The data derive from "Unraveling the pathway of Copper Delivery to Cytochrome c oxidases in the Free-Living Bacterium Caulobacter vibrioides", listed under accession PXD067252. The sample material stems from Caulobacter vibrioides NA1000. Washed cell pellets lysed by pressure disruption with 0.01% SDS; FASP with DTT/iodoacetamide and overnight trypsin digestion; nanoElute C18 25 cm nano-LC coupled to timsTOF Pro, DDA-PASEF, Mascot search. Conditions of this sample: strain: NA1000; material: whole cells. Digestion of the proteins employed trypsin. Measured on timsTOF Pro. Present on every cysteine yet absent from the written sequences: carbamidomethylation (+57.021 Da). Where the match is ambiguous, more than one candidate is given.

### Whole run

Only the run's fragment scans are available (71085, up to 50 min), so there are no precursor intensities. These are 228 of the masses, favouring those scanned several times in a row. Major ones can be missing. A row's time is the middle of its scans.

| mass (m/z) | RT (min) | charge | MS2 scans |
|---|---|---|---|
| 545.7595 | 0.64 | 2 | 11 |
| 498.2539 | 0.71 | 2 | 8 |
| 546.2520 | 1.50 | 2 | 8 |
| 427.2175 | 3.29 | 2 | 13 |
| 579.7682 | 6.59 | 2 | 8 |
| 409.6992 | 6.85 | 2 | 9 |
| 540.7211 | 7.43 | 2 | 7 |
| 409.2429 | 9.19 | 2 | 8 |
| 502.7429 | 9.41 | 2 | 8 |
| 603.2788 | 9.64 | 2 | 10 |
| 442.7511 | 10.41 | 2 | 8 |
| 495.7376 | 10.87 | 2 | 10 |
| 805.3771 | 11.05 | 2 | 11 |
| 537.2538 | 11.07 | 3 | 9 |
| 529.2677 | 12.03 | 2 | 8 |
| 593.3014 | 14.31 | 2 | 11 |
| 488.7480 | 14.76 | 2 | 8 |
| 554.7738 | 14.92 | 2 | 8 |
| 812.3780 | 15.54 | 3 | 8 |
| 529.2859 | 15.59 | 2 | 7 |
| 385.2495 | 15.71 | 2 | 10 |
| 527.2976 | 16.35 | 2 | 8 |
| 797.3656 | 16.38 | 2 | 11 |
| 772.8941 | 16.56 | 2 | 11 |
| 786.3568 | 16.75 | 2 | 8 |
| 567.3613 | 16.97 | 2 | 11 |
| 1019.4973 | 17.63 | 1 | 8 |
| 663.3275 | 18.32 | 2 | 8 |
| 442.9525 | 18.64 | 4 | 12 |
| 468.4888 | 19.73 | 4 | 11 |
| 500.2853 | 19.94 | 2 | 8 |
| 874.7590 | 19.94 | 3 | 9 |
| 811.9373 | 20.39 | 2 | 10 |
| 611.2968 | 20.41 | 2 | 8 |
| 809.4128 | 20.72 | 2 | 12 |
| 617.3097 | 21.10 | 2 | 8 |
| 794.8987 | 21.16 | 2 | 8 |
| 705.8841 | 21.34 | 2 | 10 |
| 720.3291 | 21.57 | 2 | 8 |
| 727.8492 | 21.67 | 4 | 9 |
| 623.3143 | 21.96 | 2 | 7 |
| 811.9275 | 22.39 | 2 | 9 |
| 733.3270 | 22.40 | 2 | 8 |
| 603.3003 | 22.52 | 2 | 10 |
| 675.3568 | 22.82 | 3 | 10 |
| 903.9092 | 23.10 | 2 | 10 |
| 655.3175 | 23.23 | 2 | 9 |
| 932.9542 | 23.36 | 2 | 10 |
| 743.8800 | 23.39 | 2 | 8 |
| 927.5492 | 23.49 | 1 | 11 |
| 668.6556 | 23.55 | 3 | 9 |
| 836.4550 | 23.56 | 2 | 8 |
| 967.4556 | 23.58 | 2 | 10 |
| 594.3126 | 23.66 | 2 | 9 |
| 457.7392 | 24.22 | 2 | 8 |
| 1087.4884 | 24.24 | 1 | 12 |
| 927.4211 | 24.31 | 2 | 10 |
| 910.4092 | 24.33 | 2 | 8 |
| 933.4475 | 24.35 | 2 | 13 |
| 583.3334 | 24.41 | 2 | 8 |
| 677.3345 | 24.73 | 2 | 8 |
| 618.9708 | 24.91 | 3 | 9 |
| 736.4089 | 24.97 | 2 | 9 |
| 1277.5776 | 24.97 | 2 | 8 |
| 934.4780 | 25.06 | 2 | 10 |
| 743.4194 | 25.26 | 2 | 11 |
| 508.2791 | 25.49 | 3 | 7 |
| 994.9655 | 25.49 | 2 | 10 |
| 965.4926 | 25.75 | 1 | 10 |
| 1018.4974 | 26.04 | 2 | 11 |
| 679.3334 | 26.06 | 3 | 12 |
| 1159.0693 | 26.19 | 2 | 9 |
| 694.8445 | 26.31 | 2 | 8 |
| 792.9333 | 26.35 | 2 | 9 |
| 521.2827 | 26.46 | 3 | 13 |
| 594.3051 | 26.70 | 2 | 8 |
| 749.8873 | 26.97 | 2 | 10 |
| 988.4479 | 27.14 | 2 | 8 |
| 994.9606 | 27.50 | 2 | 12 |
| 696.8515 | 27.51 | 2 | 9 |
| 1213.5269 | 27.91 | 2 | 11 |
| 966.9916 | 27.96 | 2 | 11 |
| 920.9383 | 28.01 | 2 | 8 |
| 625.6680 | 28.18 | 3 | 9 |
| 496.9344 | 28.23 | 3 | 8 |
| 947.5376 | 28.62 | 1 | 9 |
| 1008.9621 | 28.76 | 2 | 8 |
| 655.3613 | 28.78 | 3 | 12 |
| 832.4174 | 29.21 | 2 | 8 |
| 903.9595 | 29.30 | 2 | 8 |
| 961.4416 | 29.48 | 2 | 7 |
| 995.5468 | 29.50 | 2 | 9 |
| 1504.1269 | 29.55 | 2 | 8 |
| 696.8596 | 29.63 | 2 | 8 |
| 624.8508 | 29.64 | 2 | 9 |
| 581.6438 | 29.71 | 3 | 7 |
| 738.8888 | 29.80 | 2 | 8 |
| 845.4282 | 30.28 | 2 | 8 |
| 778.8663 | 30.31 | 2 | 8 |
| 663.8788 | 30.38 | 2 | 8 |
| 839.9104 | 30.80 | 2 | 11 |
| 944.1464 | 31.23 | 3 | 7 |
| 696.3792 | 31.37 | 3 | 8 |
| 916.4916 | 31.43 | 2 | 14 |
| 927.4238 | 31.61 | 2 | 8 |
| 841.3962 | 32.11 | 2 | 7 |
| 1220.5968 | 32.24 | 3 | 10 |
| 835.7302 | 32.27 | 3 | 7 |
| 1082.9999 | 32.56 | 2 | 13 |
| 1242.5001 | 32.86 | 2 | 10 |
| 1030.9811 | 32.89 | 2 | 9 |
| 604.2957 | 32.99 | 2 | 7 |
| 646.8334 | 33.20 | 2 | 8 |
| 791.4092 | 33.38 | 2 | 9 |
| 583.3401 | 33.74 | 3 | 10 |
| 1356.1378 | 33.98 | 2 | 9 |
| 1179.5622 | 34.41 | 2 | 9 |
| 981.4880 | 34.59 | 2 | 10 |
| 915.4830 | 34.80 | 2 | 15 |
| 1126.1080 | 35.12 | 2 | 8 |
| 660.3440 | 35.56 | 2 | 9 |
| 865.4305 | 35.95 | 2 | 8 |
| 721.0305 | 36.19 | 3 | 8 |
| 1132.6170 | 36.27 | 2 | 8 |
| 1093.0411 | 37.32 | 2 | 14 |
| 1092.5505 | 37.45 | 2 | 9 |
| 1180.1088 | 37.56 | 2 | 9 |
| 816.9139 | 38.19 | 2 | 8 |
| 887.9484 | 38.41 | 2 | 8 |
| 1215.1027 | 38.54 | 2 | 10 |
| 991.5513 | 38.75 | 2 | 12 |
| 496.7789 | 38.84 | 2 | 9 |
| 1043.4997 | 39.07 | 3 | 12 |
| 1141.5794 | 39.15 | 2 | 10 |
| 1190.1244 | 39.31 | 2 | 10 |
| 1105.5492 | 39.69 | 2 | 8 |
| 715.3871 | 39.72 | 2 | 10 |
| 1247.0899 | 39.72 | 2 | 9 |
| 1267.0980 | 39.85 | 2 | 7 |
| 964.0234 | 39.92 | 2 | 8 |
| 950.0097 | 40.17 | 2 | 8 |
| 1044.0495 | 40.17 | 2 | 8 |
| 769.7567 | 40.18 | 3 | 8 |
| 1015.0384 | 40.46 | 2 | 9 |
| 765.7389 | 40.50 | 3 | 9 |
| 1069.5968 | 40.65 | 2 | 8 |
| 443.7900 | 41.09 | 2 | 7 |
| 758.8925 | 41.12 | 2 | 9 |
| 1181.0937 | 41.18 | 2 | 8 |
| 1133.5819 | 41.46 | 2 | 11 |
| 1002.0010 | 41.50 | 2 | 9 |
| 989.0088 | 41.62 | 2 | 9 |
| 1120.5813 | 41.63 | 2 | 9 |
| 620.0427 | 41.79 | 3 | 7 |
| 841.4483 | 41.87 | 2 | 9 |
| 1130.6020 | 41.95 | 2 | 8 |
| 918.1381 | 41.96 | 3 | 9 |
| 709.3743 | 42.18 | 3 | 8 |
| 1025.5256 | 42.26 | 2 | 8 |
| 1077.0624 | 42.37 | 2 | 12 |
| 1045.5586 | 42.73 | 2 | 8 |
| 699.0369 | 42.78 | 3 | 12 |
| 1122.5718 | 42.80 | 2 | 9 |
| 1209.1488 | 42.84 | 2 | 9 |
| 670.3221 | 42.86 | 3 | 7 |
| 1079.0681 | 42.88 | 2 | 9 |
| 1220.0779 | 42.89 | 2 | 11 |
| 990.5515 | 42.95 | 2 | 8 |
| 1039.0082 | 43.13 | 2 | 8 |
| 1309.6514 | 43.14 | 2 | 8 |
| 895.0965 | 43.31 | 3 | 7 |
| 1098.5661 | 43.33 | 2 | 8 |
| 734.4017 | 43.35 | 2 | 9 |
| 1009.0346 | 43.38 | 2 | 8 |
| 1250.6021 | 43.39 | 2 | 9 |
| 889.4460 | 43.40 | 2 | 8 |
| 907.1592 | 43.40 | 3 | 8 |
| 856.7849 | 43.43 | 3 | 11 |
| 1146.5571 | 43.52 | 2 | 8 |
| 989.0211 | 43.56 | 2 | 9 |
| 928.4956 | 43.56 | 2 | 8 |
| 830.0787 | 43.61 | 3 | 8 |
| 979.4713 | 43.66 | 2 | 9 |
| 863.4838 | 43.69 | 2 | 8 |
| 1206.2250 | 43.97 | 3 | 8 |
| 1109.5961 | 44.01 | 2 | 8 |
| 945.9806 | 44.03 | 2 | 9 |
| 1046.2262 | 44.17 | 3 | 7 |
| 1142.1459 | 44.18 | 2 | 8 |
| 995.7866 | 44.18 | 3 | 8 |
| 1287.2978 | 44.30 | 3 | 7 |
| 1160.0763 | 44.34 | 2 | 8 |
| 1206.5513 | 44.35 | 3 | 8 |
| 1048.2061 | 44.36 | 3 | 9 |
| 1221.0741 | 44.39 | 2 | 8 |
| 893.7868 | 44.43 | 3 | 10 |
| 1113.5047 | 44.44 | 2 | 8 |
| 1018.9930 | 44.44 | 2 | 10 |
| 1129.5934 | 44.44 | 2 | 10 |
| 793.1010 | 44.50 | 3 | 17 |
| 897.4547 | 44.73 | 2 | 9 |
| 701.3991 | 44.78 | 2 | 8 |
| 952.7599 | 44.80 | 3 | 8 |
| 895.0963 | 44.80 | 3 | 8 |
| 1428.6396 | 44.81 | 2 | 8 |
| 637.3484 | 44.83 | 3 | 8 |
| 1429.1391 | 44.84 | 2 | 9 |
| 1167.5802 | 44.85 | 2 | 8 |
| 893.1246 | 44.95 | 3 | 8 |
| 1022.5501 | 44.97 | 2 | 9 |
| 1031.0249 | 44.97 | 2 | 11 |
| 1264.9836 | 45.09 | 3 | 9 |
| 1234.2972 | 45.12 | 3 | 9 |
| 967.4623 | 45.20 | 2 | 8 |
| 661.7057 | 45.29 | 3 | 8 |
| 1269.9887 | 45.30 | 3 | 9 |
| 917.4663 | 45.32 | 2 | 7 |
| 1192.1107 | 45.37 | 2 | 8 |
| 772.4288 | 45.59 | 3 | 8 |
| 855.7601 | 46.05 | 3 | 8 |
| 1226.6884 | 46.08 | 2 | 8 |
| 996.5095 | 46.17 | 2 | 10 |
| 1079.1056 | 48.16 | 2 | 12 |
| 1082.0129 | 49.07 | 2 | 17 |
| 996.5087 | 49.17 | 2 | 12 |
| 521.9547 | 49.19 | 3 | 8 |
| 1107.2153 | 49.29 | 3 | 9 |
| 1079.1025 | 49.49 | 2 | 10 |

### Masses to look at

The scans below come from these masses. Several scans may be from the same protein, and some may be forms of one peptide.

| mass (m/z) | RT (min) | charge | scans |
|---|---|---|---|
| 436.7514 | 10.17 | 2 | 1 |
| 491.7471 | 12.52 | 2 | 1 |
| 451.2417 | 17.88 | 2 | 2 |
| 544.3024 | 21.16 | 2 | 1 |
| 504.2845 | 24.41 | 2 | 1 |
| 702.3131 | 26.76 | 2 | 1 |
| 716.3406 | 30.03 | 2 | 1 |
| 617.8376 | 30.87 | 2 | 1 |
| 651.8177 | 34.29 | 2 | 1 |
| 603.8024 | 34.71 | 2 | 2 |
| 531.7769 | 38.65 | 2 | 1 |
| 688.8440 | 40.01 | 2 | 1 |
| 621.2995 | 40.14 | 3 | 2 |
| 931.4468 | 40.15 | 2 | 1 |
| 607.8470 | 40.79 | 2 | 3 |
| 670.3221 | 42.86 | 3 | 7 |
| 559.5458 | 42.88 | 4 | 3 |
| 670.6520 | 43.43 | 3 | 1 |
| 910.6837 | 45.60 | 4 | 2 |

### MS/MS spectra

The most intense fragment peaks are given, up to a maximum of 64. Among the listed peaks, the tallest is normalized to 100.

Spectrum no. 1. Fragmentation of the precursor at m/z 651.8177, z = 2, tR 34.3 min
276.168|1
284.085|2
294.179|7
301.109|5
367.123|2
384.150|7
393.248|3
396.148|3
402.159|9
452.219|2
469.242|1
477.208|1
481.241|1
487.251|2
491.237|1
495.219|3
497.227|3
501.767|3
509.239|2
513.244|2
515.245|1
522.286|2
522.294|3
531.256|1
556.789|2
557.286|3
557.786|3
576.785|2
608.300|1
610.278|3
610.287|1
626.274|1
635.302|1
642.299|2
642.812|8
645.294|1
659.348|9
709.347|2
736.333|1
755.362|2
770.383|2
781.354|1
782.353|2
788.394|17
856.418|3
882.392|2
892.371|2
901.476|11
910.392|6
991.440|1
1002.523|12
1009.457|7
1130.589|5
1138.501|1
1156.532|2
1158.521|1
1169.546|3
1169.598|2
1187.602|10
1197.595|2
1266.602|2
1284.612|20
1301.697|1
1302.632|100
Assignments: y(2) 294.18 | y(3) 393.25 | y(4) 522.29 | y(5) 659.35 | y(6) 788.39 | y(7) 901.48 | y(8) 1002.52 | y(8)++ 501.77 | y(9) 1130.59 | y(10) 1187.60 | b(3) 301.11 | b(4) 402.16 | b(5) 515.25 | b(7) 781.35 | b(8) 910.39 | b(9) 1009.46 | b(10) 1156.53 | y(2)-H2O 276.17 | y(6)-H2O 770.38 | y(9)-H2O++ 556.79 | y(9)-NH3++ 557.29 | y(10)-H2O 1169.60 | b(3)-NH3 284.09 | b(4)-H2O 384.15 | b(5)-H2O 497.23 | b(6)-H2O 626.27 | b(8)-H2O 892.37 | b(9)-H2O 991.44 | b(10)-H2O 1138.50 | a(5) 487.25 | a(8) 882.39 | parent-H2O++ 642.81 | parent 1302.63 | int(EHE) 396.15 | int(TIEH) 481.24 | int(EHEV) 495.22 | int(HEVF) 513.24 | y(9)-NH3++ isotope 557.79
ID: DGQTIEHEVFK
Probability: 99%

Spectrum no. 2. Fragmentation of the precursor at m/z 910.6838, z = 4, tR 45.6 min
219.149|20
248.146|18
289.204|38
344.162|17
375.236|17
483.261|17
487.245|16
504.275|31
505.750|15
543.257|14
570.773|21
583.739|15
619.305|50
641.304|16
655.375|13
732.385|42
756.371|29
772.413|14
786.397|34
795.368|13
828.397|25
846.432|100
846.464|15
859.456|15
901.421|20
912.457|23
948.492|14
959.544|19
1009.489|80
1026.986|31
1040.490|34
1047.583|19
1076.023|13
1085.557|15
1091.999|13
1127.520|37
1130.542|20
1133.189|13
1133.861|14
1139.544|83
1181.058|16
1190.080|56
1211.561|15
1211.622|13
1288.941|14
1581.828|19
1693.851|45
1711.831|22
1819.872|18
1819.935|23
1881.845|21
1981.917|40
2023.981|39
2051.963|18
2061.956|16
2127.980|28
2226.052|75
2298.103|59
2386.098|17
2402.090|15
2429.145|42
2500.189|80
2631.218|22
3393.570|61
Assignments: y(3) 375.24 | y(4) 504.28 | y(5) 619.31 | y(6) 732.39 | y(7) 846.43 | y(8) 1009.49 | y(9)++ 570.77 | y(10) 1211.56 | y(19) 2051.96 | y(31) 3393.57 | b(20) 2127.98 | b(22) 2298.10 | b(23) 2429.15 | b(24) 2500.19 | b(25) 2631.22 | y(4)-NH3 487.25 | b(18)-H2O 1981.92 | b(19)-H2O++ 1026.99 | a(2) 219.15
ID: FVGEDGQTIEHEVFKAPDAGVAMAMYNLDESIR
Probability: 90%

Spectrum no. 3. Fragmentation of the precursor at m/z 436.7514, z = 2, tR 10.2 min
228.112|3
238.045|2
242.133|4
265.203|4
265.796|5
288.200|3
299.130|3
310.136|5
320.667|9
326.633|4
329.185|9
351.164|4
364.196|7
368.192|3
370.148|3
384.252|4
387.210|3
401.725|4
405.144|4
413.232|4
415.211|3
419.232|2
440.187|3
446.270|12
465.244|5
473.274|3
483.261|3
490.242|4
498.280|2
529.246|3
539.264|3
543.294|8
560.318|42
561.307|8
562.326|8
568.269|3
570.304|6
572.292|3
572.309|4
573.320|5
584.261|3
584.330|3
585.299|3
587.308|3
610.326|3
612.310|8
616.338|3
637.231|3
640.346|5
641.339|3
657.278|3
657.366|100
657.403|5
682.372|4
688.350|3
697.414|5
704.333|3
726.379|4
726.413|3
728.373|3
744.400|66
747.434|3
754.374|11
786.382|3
Assignments: y(2) 288.20 | y(4) 446.27 | y(5) 560.32 | y(6) 657.37 | y(6)++ 329.19 | y(7) 744.40 | b(6) 585.30 | y(5)-NH3 543.29 | y(6)-NH3 640.35 | y(7)-H2O 726.38 | y(7)-NH3++ 364.20 | b(6)-NH3 568.27
ID: KSPNGTIR
Probability: 98%

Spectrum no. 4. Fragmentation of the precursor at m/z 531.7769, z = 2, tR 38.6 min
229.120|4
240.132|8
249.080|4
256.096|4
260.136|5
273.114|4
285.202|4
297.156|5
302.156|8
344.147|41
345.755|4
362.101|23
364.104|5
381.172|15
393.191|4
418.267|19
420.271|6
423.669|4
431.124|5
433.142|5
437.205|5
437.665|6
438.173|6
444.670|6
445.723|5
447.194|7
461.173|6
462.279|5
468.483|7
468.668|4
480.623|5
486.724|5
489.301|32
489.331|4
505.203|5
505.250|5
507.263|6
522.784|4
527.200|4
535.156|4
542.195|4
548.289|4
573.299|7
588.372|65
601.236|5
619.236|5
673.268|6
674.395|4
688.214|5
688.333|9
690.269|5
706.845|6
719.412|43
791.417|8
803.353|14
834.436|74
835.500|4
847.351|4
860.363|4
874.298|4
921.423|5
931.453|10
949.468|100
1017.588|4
Assignments: y(4) 418.27 | y(5) 489.30 | y(6) 588.37 | y(7) 719.41 | y(8) 834.44 | y(9) 949.47 | b(2) 229.12 | b(3) 344.15 | b(8) 803.35 | y(9)-H2O 931.45 | int(MVA) 302.16 | int(DDM) 362.10 | int(DDMV) 461.17
ID: IDDMVASALK
Probability: 99%

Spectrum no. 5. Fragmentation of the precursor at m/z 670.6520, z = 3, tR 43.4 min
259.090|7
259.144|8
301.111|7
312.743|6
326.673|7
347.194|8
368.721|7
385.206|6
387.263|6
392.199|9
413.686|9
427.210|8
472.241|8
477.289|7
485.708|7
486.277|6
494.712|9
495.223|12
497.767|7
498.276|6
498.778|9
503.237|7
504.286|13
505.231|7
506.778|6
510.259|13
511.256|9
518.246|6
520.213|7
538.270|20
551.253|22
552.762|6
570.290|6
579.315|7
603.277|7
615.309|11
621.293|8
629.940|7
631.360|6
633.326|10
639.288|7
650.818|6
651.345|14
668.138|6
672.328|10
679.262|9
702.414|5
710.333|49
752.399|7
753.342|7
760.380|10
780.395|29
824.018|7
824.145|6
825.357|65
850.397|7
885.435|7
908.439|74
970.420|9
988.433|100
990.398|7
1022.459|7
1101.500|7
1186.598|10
Assignments: y(3) 347.19 | y(4) 510.26 | y(5) 639.29 | y(6) 710.33 | y(7) 825.36 | y(8) 988.43 | y(8)++ 494.71 | y(9) 1101.50 | y(9)++ 551.25 | y(12)++ 753.34 | b(4) 504.29 | b(5) 651.35 | b(7) 908.44 | y(5)-H2O 621.29 | y(8)-H2O 970.42 | y(8)-H2O++ 485.71 | b(2)-NH3 259.14 | b(4)-H2O 486.28 | b(5)-H2O 633.33
ID: FKDIFQEIYDAEYAEK as its M+1 isotope
Probability: 65%
Runners-up: FKDIFQ[Deamidated]EIYDAEYAEK (25%)
The extra dalton could be deamidation or an isotope peak.

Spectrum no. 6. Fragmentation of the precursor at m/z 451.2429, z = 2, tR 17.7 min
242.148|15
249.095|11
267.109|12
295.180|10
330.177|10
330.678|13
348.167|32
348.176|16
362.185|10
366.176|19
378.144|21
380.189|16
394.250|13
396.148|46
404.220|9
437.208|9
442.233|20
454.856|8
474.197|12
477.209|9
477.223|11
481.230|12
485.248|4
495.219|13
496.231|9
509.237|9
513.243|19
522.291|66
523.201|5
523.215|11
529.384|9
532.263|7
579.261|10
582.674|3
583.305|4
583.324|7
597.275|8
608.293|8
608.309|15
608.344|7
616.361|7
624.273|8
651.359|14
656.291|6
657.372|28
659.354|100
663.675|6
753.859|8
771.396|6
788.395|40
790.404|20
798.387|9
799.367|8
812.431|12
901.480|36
Against scan 1, this peptide measures about 401.15 Da lighter. The peaks in common include scan 1's y(4), y(5) and y(6). Moved by the same mass: that scan's b(8) to 509.24 (b(4) here), b(9) to 608.31 (b(5) here).
Assignments: y(4) 522.29 | y(5) 659.35 | y(5)++ 330.18 | y(6) 788.40 | b(3) 380.19 | b(4) 509.24 | b(5) 608.31 | b(3)-H2O 362.19 | parent-H2O++ 442.23 | parent 901.48 | int(HEV-H2O) 348.17 | int(HEV) 366.18 | int(EHEV) 495.22 | int(HEVF) 513.24
ID: IEHEVFK
Probability: 95%

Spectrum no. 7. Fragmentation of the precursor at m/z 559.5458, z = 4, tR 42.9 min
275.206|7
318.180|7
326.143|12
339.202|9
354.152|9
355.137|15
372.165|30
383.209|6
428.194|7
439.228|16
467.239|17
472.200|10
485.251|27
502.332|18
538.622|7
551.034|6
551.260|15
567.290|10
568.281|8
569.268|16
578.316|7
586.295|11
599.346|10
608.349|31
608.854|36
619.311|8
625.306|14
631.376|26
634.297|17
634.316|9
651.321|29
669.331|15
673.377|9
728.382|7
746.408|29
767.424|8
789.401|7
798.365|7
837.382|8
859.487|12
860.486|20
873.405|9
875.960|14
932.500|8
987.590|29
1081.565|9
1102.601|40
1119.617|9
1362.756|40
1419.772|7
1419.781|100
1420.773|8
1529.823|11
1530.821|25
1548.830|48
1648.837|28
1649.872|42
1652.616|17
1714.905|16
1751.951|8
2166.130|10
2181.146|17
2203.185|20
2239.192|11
Assignments: y(2) 275.21 | y(4) 502.33 | y(5) 631.38 | y(6) 746.41 | y(7) 859.49 | y(8) 987.59 | y(9) 1102.60 | y(10)++ 608.35 | y(11) 1362.76 | y(12) 1419.78 | y(13) 1548.83 | y(14) 1649.87 | y(15)++ 875.96 | y(16)++ 932.50 | b(3) 372.17 | b(4) 485.25 | b(5) 586.30 | b(8) 873.41 | y(6)-H2O 728.38 | y(10)-H2O++ 599.35 | y(11)-NH3++ 673.38 | y(13)-H2O 1530.82 | b(3)-H2O 354.15 | b(3)-NH3 355.14 | b(4)-H2O 467.24 | b(5)-H2O 568.28 | b(5)-NH3 569.27 | b(6)-H2O 669.33 | b(7)-H2O 798.37 | int(GFL) 318.18 | int(IDEN) 472.20 | y(10)++ isotope 608.85 | y(12) isotope 1420.77
ID: QGWLTTEGFLDKIDENLKK
Probability: 99%

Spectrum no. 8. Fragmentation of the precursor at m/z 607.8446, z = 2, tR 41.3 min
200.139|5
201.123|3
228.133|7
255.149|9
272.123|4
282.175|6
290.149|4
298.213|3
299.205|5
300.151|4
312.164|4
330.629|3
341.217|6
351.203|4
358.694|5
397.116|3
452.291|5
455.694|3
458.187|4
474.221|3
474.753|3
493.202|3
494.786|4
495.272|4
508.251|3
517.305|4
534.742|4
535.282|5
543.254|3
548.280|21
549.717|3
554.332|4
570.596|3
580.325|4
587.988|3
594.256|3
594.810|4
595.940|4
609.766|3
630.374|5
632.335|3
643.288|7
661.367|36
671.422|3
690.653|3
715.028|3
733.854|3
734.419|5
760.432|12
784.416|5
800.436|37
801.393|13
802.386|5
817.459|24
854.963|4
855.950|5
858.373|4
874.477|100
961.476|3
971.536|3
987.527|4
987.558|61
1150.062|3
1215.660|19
Assignments: y(4) 548.28 | y(5) 661.37 | y(6) 760.43 | y(7) 817.46 | y(8) 874.48 | y(9) 987.56 | b(2) 228.13 | b(3) 341.22 | b(6) 554.33 | y(7)-NH3 800.44 | a(2) 200.14
ID: NILGGVIFREP
Probability: 99%

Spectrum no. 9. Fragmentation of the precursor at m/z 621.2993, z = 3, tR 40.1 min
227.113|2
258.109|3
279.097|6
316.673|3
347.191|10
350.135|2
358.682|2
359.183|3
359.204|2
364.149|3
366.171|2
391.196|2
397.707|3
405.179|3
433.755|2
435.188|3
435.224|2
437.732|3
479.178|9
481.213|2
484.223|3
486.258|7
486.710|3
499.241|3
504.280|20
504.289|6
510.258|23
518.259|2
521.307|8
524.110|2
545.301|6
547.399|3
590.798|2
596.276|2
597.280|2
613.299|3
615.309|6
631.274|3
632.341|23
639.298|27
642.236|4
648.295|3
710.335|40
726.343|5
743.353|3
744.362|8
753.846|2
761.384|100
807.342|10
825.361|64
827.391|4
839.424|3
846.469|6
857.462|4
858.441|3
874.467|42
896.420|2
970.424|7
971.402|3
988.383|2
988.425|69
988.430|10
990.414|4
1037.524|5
Assignments: y(3) 347.19 | y(4) 510.26 | y(5) 639.30 | y(6) 710.34 | y(7) 825.36 | y(8) 988.43 | b(4) 504.28 | b(5) 632.34 | b(5)++ 316.67 | b(6) 761.38 | b(7) 874.47 | b(7)++ 437.73 | b(8) 1037.52 | y(7)-H2O 807.34 | y(8)-H2O 970.42 | y(8)-NH3 971.40 | b(5)-NH3 615.31 | b(6)-NH3 744.36 | a(7) 846.47 | int(QE) 258.11 | int(YD) 279.10 | int(YDA) 350.14 | int(AEY) 364.15 | int(FQE) 405.18 | int(AEYA) 435.19 | int(YDAE) 479.18 | int(IFQE) 518.26
ID: KDIFQEIYDAEYAEK
Probability: 99%

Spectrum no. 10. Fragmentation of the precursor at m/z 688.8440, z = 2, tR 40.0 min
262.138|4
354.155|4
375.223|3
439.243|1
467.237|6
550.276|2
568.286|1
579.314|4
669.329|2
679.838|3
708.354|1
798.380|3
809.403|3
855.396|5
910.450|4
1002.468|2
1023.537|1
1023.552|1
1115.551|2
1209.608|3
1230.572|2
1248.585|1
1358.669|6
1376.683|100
Assignments: nothing assigned
ID: unknown

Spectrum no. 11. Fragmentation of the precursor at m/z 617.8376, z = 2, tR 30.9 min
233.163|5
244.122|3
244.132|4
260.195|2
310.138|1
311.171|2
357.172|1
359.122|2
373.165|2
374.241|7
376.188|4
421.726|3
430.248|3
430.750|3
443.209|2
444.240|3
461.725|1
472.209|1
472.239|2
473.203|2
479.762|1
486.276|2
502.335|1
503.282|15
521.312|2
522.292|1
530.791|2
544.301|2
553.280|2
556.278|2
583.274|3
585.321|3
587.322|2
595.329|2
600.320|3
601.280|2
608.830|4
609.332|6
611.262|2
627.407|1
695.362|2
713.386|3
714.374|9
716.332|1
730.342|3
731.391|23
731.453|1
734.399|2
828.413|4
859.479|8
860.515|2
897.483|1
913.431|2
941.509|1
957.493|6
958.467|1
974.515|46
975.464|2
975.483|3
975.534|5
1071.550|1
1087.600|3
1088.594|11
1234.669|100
Assignments: y(2) 260.20 | y(3) 374.24 | y(4) 503.28 | y(6) 731.39 | y(7) 859.48 | y(7)++ 430.25 | y(8) 974.52 | y(9) 1087.60 | y(9)++ 544.30 | b(3) 376.19 | b(8) 975.48 | y(5)-NH3 601.28 | y(6)-H2O 713.39 | y(7)-NH3++ 421.73 | y(8)-NH3 957.49 | b(4)-H2O 486.28 | b(6)-H2O 714.37 | b(8)-NH3 958.47 | b(9)-NH3 1071.55 | a(2) 233.16 | parent-H2O++ 608.83 | parent-NH3++ 609.33 | parent 1234.67 | int(DEN) 359.12 | int(DKID) 472.24 | y(7)++ isotope 430.75
ID: FLDKIDENLK
Probability: 99%

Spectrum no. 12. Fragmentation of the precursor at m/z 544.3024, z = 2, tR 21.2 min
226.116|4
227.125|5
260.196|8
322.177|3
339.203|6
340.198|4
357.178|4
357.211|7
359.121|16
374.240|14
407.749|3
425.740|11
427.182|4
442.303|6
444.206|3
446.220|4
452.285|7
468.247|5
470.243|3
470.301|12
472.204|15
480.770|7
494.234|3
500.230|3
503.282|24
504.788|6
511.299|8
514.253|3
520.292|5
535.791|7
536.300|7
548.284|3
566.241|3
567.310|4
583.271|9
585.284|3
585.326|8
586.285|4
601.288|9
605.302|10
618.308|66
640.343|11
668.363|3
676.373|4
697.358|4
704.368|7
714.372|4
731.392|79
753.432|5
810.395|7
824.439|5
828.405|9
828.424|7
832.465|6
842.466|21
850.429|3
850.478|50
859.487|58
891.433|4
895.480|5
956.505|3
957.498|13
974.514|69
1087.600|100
Compared with scan 11, this peptide measures about 147.07 Da lighter. Recurring here: that scan's y(2), y(3), y(4), y(6), y(7) and y(8). Moved by the same mass: that scan's b(8) to 828.41 (b(7) here).
Assignments: y(2) 260.20 | y(3) 374.24 | y(4) 503.28 | y(5) 618.31 | y(6) 731.39 | y(7) 859.49 | y(8) 974.51 | b(3) 357.21 | b(4) 470.30 | b(5) 585.33 | b(6) 714.37 | b(7) 828.41 | y(5)-NH3 601.29 | y(7)-NH3 842.47 | y(8)-H2O 956.51 | y(8)-NH3 957.50 | b(3)-H2O 339.20 | b(4)-H2O 452.29 | b(5)-H2O 567.31 | b(7)-H2O 810.40 | a(4) 442.30 | parent-NH3++ 535.79 | parent 1087.60 | int(ENL) 357.18 | int(DEN) 359.12 | int(IDEN) 472.20
ID: LDKIDENLK
Probability: 99%

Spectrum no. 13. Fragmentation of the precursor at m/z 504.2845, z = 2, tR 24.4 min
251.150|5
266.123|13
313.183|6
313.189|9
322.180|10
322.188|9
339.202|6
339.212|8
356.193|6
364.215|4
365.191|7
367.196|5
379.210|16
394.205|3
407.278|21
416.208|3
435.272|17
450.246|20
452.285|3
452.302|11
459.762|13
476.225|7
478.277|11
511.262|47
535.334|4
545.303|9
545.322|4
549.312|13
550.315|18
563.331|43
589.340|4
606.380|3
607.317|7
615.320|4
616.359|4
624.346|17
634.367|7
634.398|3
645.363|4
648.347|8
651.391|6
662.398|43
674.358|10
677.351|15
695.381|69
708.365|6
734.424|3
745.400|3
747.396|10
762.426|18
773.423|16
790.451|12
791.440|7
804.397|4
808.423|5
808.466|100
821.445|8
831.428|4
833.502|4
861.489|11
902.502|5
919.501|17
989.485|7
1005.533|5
Assignments: nothing assigned
ID: no confident match

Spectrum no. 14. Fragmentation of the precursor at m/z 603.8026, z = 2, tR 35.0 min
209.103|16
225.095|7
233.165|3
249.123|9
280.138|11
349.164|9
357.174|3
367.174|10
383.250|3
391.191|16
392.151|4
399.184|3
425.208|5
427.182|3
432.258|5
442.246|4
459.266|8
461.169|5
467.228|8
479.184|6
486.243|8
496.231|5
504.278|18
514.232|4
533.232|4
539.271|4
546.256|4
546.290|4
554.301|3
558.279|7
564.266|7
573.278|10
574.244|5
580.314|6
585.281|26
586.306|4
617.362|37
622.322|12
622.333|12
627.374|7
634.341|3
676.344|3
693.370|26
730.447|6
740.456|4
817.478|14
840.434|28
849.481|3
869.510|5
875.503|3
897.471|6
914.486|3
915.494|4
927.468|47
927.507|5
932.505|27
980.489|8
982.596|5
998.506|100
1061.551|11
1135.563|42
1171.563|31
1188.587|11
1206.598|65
Assignments: y(4) 459.27 | y(5) 622.33 | y(6) 693.37 | y(7) 840.43 | y(8) 927.47 | y(9) 998.51 | y(10) 1135.56 | b(2) 209.10 | b(3) 280.14 | b(4) 367.17 | b(5) 514.23 | b(6) 585.28 | y(4)-NH3 442.25 | y(6)-NH3 676.34 | y(9)-H2O 980.49 | b(4)-H2O 349.16 | b(5)-H2O 496.23 | a(5) 486.24 | parent 1206.60
ID: AHASFAYGLNR
Probability: 99%

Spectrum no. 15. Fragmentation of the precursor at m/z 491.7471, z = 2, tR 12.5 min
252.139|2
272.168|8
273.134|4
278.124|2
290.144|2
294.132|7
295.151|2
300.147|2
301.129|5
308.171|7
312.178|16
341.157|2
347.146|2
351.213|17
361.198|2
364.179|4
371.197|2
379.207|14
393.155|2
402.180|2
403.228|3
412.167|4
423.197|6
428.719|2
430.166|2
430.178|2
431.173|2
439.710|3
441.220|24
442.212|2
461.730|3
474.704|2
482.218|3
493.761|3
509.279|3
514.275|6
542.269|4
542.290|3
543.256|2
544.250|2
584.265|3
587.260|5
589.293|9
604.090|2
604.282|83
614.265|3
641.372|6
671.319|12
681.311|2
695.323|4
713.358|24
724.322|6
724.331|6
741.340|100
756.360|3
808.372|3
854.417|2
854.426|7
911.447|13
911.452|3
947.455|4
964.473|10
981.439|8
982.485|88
Assignments: y(2) 312.18 | y(3) 441.22 | y(4) 604.28 | y(5) 741.34 | y(6) 854.43 | y(7) 911.45 | b(4) 379.21 | b(5) 542.27 | b(6) 671.32 | b(7) 808.37 | y(2)-NH3 295.15 | y(4)-NH3 587.26 | y(4)-NH3++ 294.13 | y(5)-NH3 724.32 | b(4)-H2O 361.20 | a(4) 351.21 | a(5) 514.28 | parent 982.49 | int(HY-CO) 273.13 | int(HY) 301.13 | int(GIH) 308.17 | int(IHYE) 543.26
ID: AGIHYEHR
Probability: 99%

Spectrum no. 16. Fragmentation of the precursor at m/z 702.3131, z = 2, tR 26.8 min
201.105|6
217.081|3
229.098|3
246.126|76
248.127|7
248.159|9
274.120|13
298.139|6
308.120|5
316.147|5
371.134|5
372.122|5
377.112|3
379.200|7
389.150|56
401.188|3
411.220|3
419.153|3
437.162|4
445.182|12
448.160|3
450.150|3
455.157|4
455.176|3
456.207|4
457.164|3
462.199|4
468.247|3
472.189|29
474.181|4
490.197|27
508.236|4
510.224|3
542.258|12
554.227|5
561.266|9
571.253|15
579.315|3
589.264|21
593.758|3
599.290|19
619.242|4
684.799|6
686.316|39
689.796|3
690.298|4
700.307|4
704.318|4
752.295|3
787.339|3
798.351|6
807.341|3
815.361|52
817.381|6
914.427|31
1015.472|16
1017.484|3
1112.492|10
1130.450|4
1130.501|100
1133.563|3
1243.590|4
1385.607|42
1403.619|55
Assignments: y(2) 248.16 | y(3) 379.20 | y(4) 542.26 | y(5) 599.29 | y(6) 686.32 | y(7) 815.36 | y(8) 914.43 | y(9) 1015.47 | y(9)++ 508.24 | y(10) 1130.50 | y(11) 1243.59 | b(2) 274.12 | b(3) 389.15 | b(4) 490.20 | b(5) 589.26 | y(10)-H2O 1112.49 | b(3)-H2O 371.13 | b(4)-H2O 472.19 | b(5)-H2O 571.25 | b(6)-H2O 700.31 | b(7)-H2O 787.34 | a(2) 246.13 | a(4) 462.20 | a(5) 561.27 | parent 1403.62 | int(DT) 217.08 | int(DTV-H2O) 298.14 | int(DTV) 316.15
ID: CIDTVESGYMTK
Probability: 99%

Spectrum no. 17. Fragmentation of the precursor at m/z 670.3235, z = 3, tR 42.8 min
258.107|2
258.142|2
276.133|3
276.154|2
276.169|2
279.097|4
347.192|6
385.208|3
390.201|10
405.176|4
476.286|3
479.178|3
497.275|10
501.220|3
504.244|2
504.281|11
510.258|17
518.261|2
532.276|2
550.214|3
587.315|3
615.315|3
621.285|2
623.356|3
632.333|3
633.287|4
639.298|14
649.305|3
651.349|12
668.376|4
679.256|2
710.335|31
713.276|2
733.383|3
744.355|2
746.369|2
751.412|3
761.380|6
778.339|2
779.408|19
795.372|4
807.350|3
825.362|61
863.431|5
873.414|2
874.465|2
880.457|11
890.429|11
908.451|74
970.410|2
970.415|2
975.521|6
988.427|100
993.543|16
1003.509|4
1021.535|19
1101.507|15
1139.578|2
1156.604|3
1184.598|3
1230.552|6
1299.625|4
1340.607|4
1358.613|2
Against scan 9, this peptide measures about 147.07 Da heavier. Shared peaks include that scan's y(3), y(4), y(5), y(6), y(7) and y(8). Shifted by that mass: that scan's b(4) to 651.35 (b(5) here), b(5) to 779.41 (b(6) here), b(6) to 908.45 (b(7) here), b(7) to 1021.54 (b(8) here), b(8) to 1184.60 (b(9) here).
Assignments: y(2) 276.15 | y(3) 347.19 | y(4) 510.26 | y(5) 639.30 | y(6) 710.34 | y(7) 825.36 | y(8) 988.43 | y(9) 1101.51 | y(10) 1230.55 | y(11) 1358.61 | b(2) 276.17 | b(4) 504.28 | b(5) 651.35 | b(6) 779.41 | b(7) 908.45 | b(8) 1021.54 | b(9) 1184.60 | b(10) 1299.63 | y(2)-H2O 258.14 | y(5)-H2O 621.29 | y(7)-H2O 807.35 | y(8)-H2O 970.42 | y(11)-H2O 1340.61 | a(4) 476.29 | a(5) 623.36 | a(6) 751.41 | a(7) 880.46 | a(8) 993.54 | a(9) 1156.60 | int(QE) 258.11 | int(FQ) 276.13 | int(YD) 279.10 | int(FQE) 405.18 | int(YDAE) 479.18 | int(DIFQ) 504.24 | int(IFQE) 518.26
ID: FKDIFQEIYDAEYAEK
Probability: 99%

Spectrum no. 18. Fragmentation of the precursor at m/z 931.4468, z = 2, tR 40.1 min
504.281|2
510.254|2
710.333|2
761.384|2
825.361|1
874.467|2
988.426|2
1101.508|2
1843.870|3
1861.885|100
Same neutral mass as scan 9, in a different charge state and at about the same time. Shared peaks include scan 9's b(4), b(6), b(7), y(4), y(6), y(7) and y(8).
Assignments: y(4) 510.25 | y(6) 710.33 | y(7) 825.36 | y(8) 988.43 | y(9) 1101.51 | b(4) 504.28 | b(6) 761.38 | b(7) 874.47 | parent 1861.89
ID: KDIFQEIYDAEYAEK
Probability: 90%

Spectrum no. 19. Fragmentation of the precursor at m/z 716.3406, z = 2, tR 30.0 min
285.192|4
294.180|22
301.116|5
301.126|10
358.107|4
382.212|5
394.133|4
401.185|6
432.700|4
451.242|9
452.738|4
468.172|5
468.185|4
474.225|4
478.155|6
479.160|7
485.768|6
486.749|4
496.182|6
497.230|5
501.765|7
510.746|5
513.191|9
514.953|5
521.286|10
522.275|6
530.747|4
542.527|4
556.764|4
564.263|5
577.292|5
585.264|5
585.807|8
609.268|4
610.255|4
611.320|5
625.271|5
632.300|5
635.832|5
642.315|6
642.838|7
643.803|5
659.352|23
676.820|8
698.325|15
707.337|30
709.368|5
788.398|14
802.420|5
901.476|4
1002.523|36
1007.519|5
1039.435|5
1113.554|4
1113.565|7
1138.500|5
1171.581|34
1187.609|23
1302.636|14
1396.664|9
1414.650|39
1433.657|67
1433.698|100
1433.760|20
Against scan 1, this peptide measures about 129.05 Da heavier. Shared peaks include scan 1's y(2), y(5), y(6), y(7), y(8), y(8)++ and y(10). Moved by the same mass: scan 1's b(8) to 1039.44 (b(9) here), b(9) to 1138.50 (b(10) here).
Assignments: y(2) 294.18 | y(5) 659.35 | y(6) 788.40 | y(7) 901.48 | y(7)++ 451.24 | y(8) 1002.52 | y(8)++ 501.77 | y(10) 1187.61 | y(11) 1302.64 | b(9) 1039.44 | b(10) 1138.50 | y(9)-NH3 1113.55 | b(5)-H2O 513.19 | parent-H2O++ 707.34 | int(DGQ) 301.12
ID: EDGQTIEHEVFK
Probability: 99%

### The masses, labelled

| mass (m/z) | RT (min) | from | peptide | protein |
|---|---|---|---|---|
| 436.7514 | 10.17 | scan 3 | KSPNGTIR | Isocitrate dehydrogenase [NADP] (A0A0H3C9I5) |
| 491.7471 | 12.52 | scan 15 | AGIHYEHR | Isocitrate dehydrogenase [NADP] (A0A0H3C9I5) |
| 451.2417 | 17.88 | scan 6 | IEHEVFK | Isocitrate dehydrogenase [NADP] (A0A0H3C9I5) |
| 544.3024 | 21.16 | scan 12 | LDKIDENLK | Isocitrate dehydrogenase [NADP] (A0A0H3C9I5) |
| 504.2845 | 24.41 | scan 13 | unknown | - |
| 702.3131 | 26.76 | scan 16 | CIDTVESGYMTK | Isocitrate dehydrogenase [NADP] (A0A0H3C9I5) |
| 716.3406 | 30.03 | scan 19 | EDGQTIEHEVFK | Isocitrate dehydrogenase [NADP] (A0A0H3C9I5) |
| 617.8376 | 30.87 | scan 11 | FLDKIDENLK | Isocitrate dehydrogenase [NADP] (A0A0H3C9I5) |
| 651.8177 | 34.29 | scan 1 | DGQTIEHEVFK | Isocitrate dehydrogenase [NADP] (A0A0H3C9I5) |
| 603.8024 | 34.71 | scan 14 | AHASFAYGLNR | Isocitrate dehydrogenase [NADP] (A0A0H3C9I5) |
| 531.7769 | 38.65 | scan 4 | IDDMVASALK | Isocitrate dehydrogenase [NADP] (A0A0H3C9I5) |
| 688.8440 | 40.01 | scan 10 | unknown | - |
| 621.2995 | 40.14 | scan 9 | KDIFQEIYDAEYAEK | Isocitrate dehydrogenase [NADP] (A0A0H3C9I5) |
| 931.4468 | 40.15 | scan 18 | KDIFQEIYDAEYAEK | Isocitrate dehydrogenase [NADP] (A0A0H3C9I5) |
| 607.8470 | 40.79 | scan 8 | NILGGVIFREP | Isocitrate dehydrogenase [NADP] (A0A0H3C9I5) |
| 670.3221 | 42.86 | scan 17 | FKDIFQEIYDAEYAEK | Isocitrate dehydrogenase [NADP] (A0A0H3C9I5) |
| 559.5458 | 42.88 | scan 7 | QGWLTTEGFLDKIDENLKK | Isocitrate dehydrogenase [NADP] (A0A0H3C9I5) |
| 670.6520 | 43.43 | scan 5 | FKDIFQEIYDAEYAEK as its M+1 isotope (uncertain) | Isocitrate dehydrogenase [NADP] (A0A0H3C9I5) |
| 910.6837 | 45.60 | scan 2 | FVGEDGQTIEHEVFKAPDAGVAMAMYNLDESIR | Isocitrate dehydrogenase [NADP] (A0A0H3C9I5) |

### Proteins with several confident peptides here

- Scans 1, 2, 3, 4, 5, 6, 7, 8, 9, 11, 12, 14, 15, 16, 17, 18 and 19: 15 peptides of Isocitrate dehydrogenase [NADP] (CCNA_02607, A0A0H3C9I5). These scans cover residues 93-111, 156-188, 191-201, 221-236, 240-247, 249-258, 361-372 and 382-400 of its 403 residues.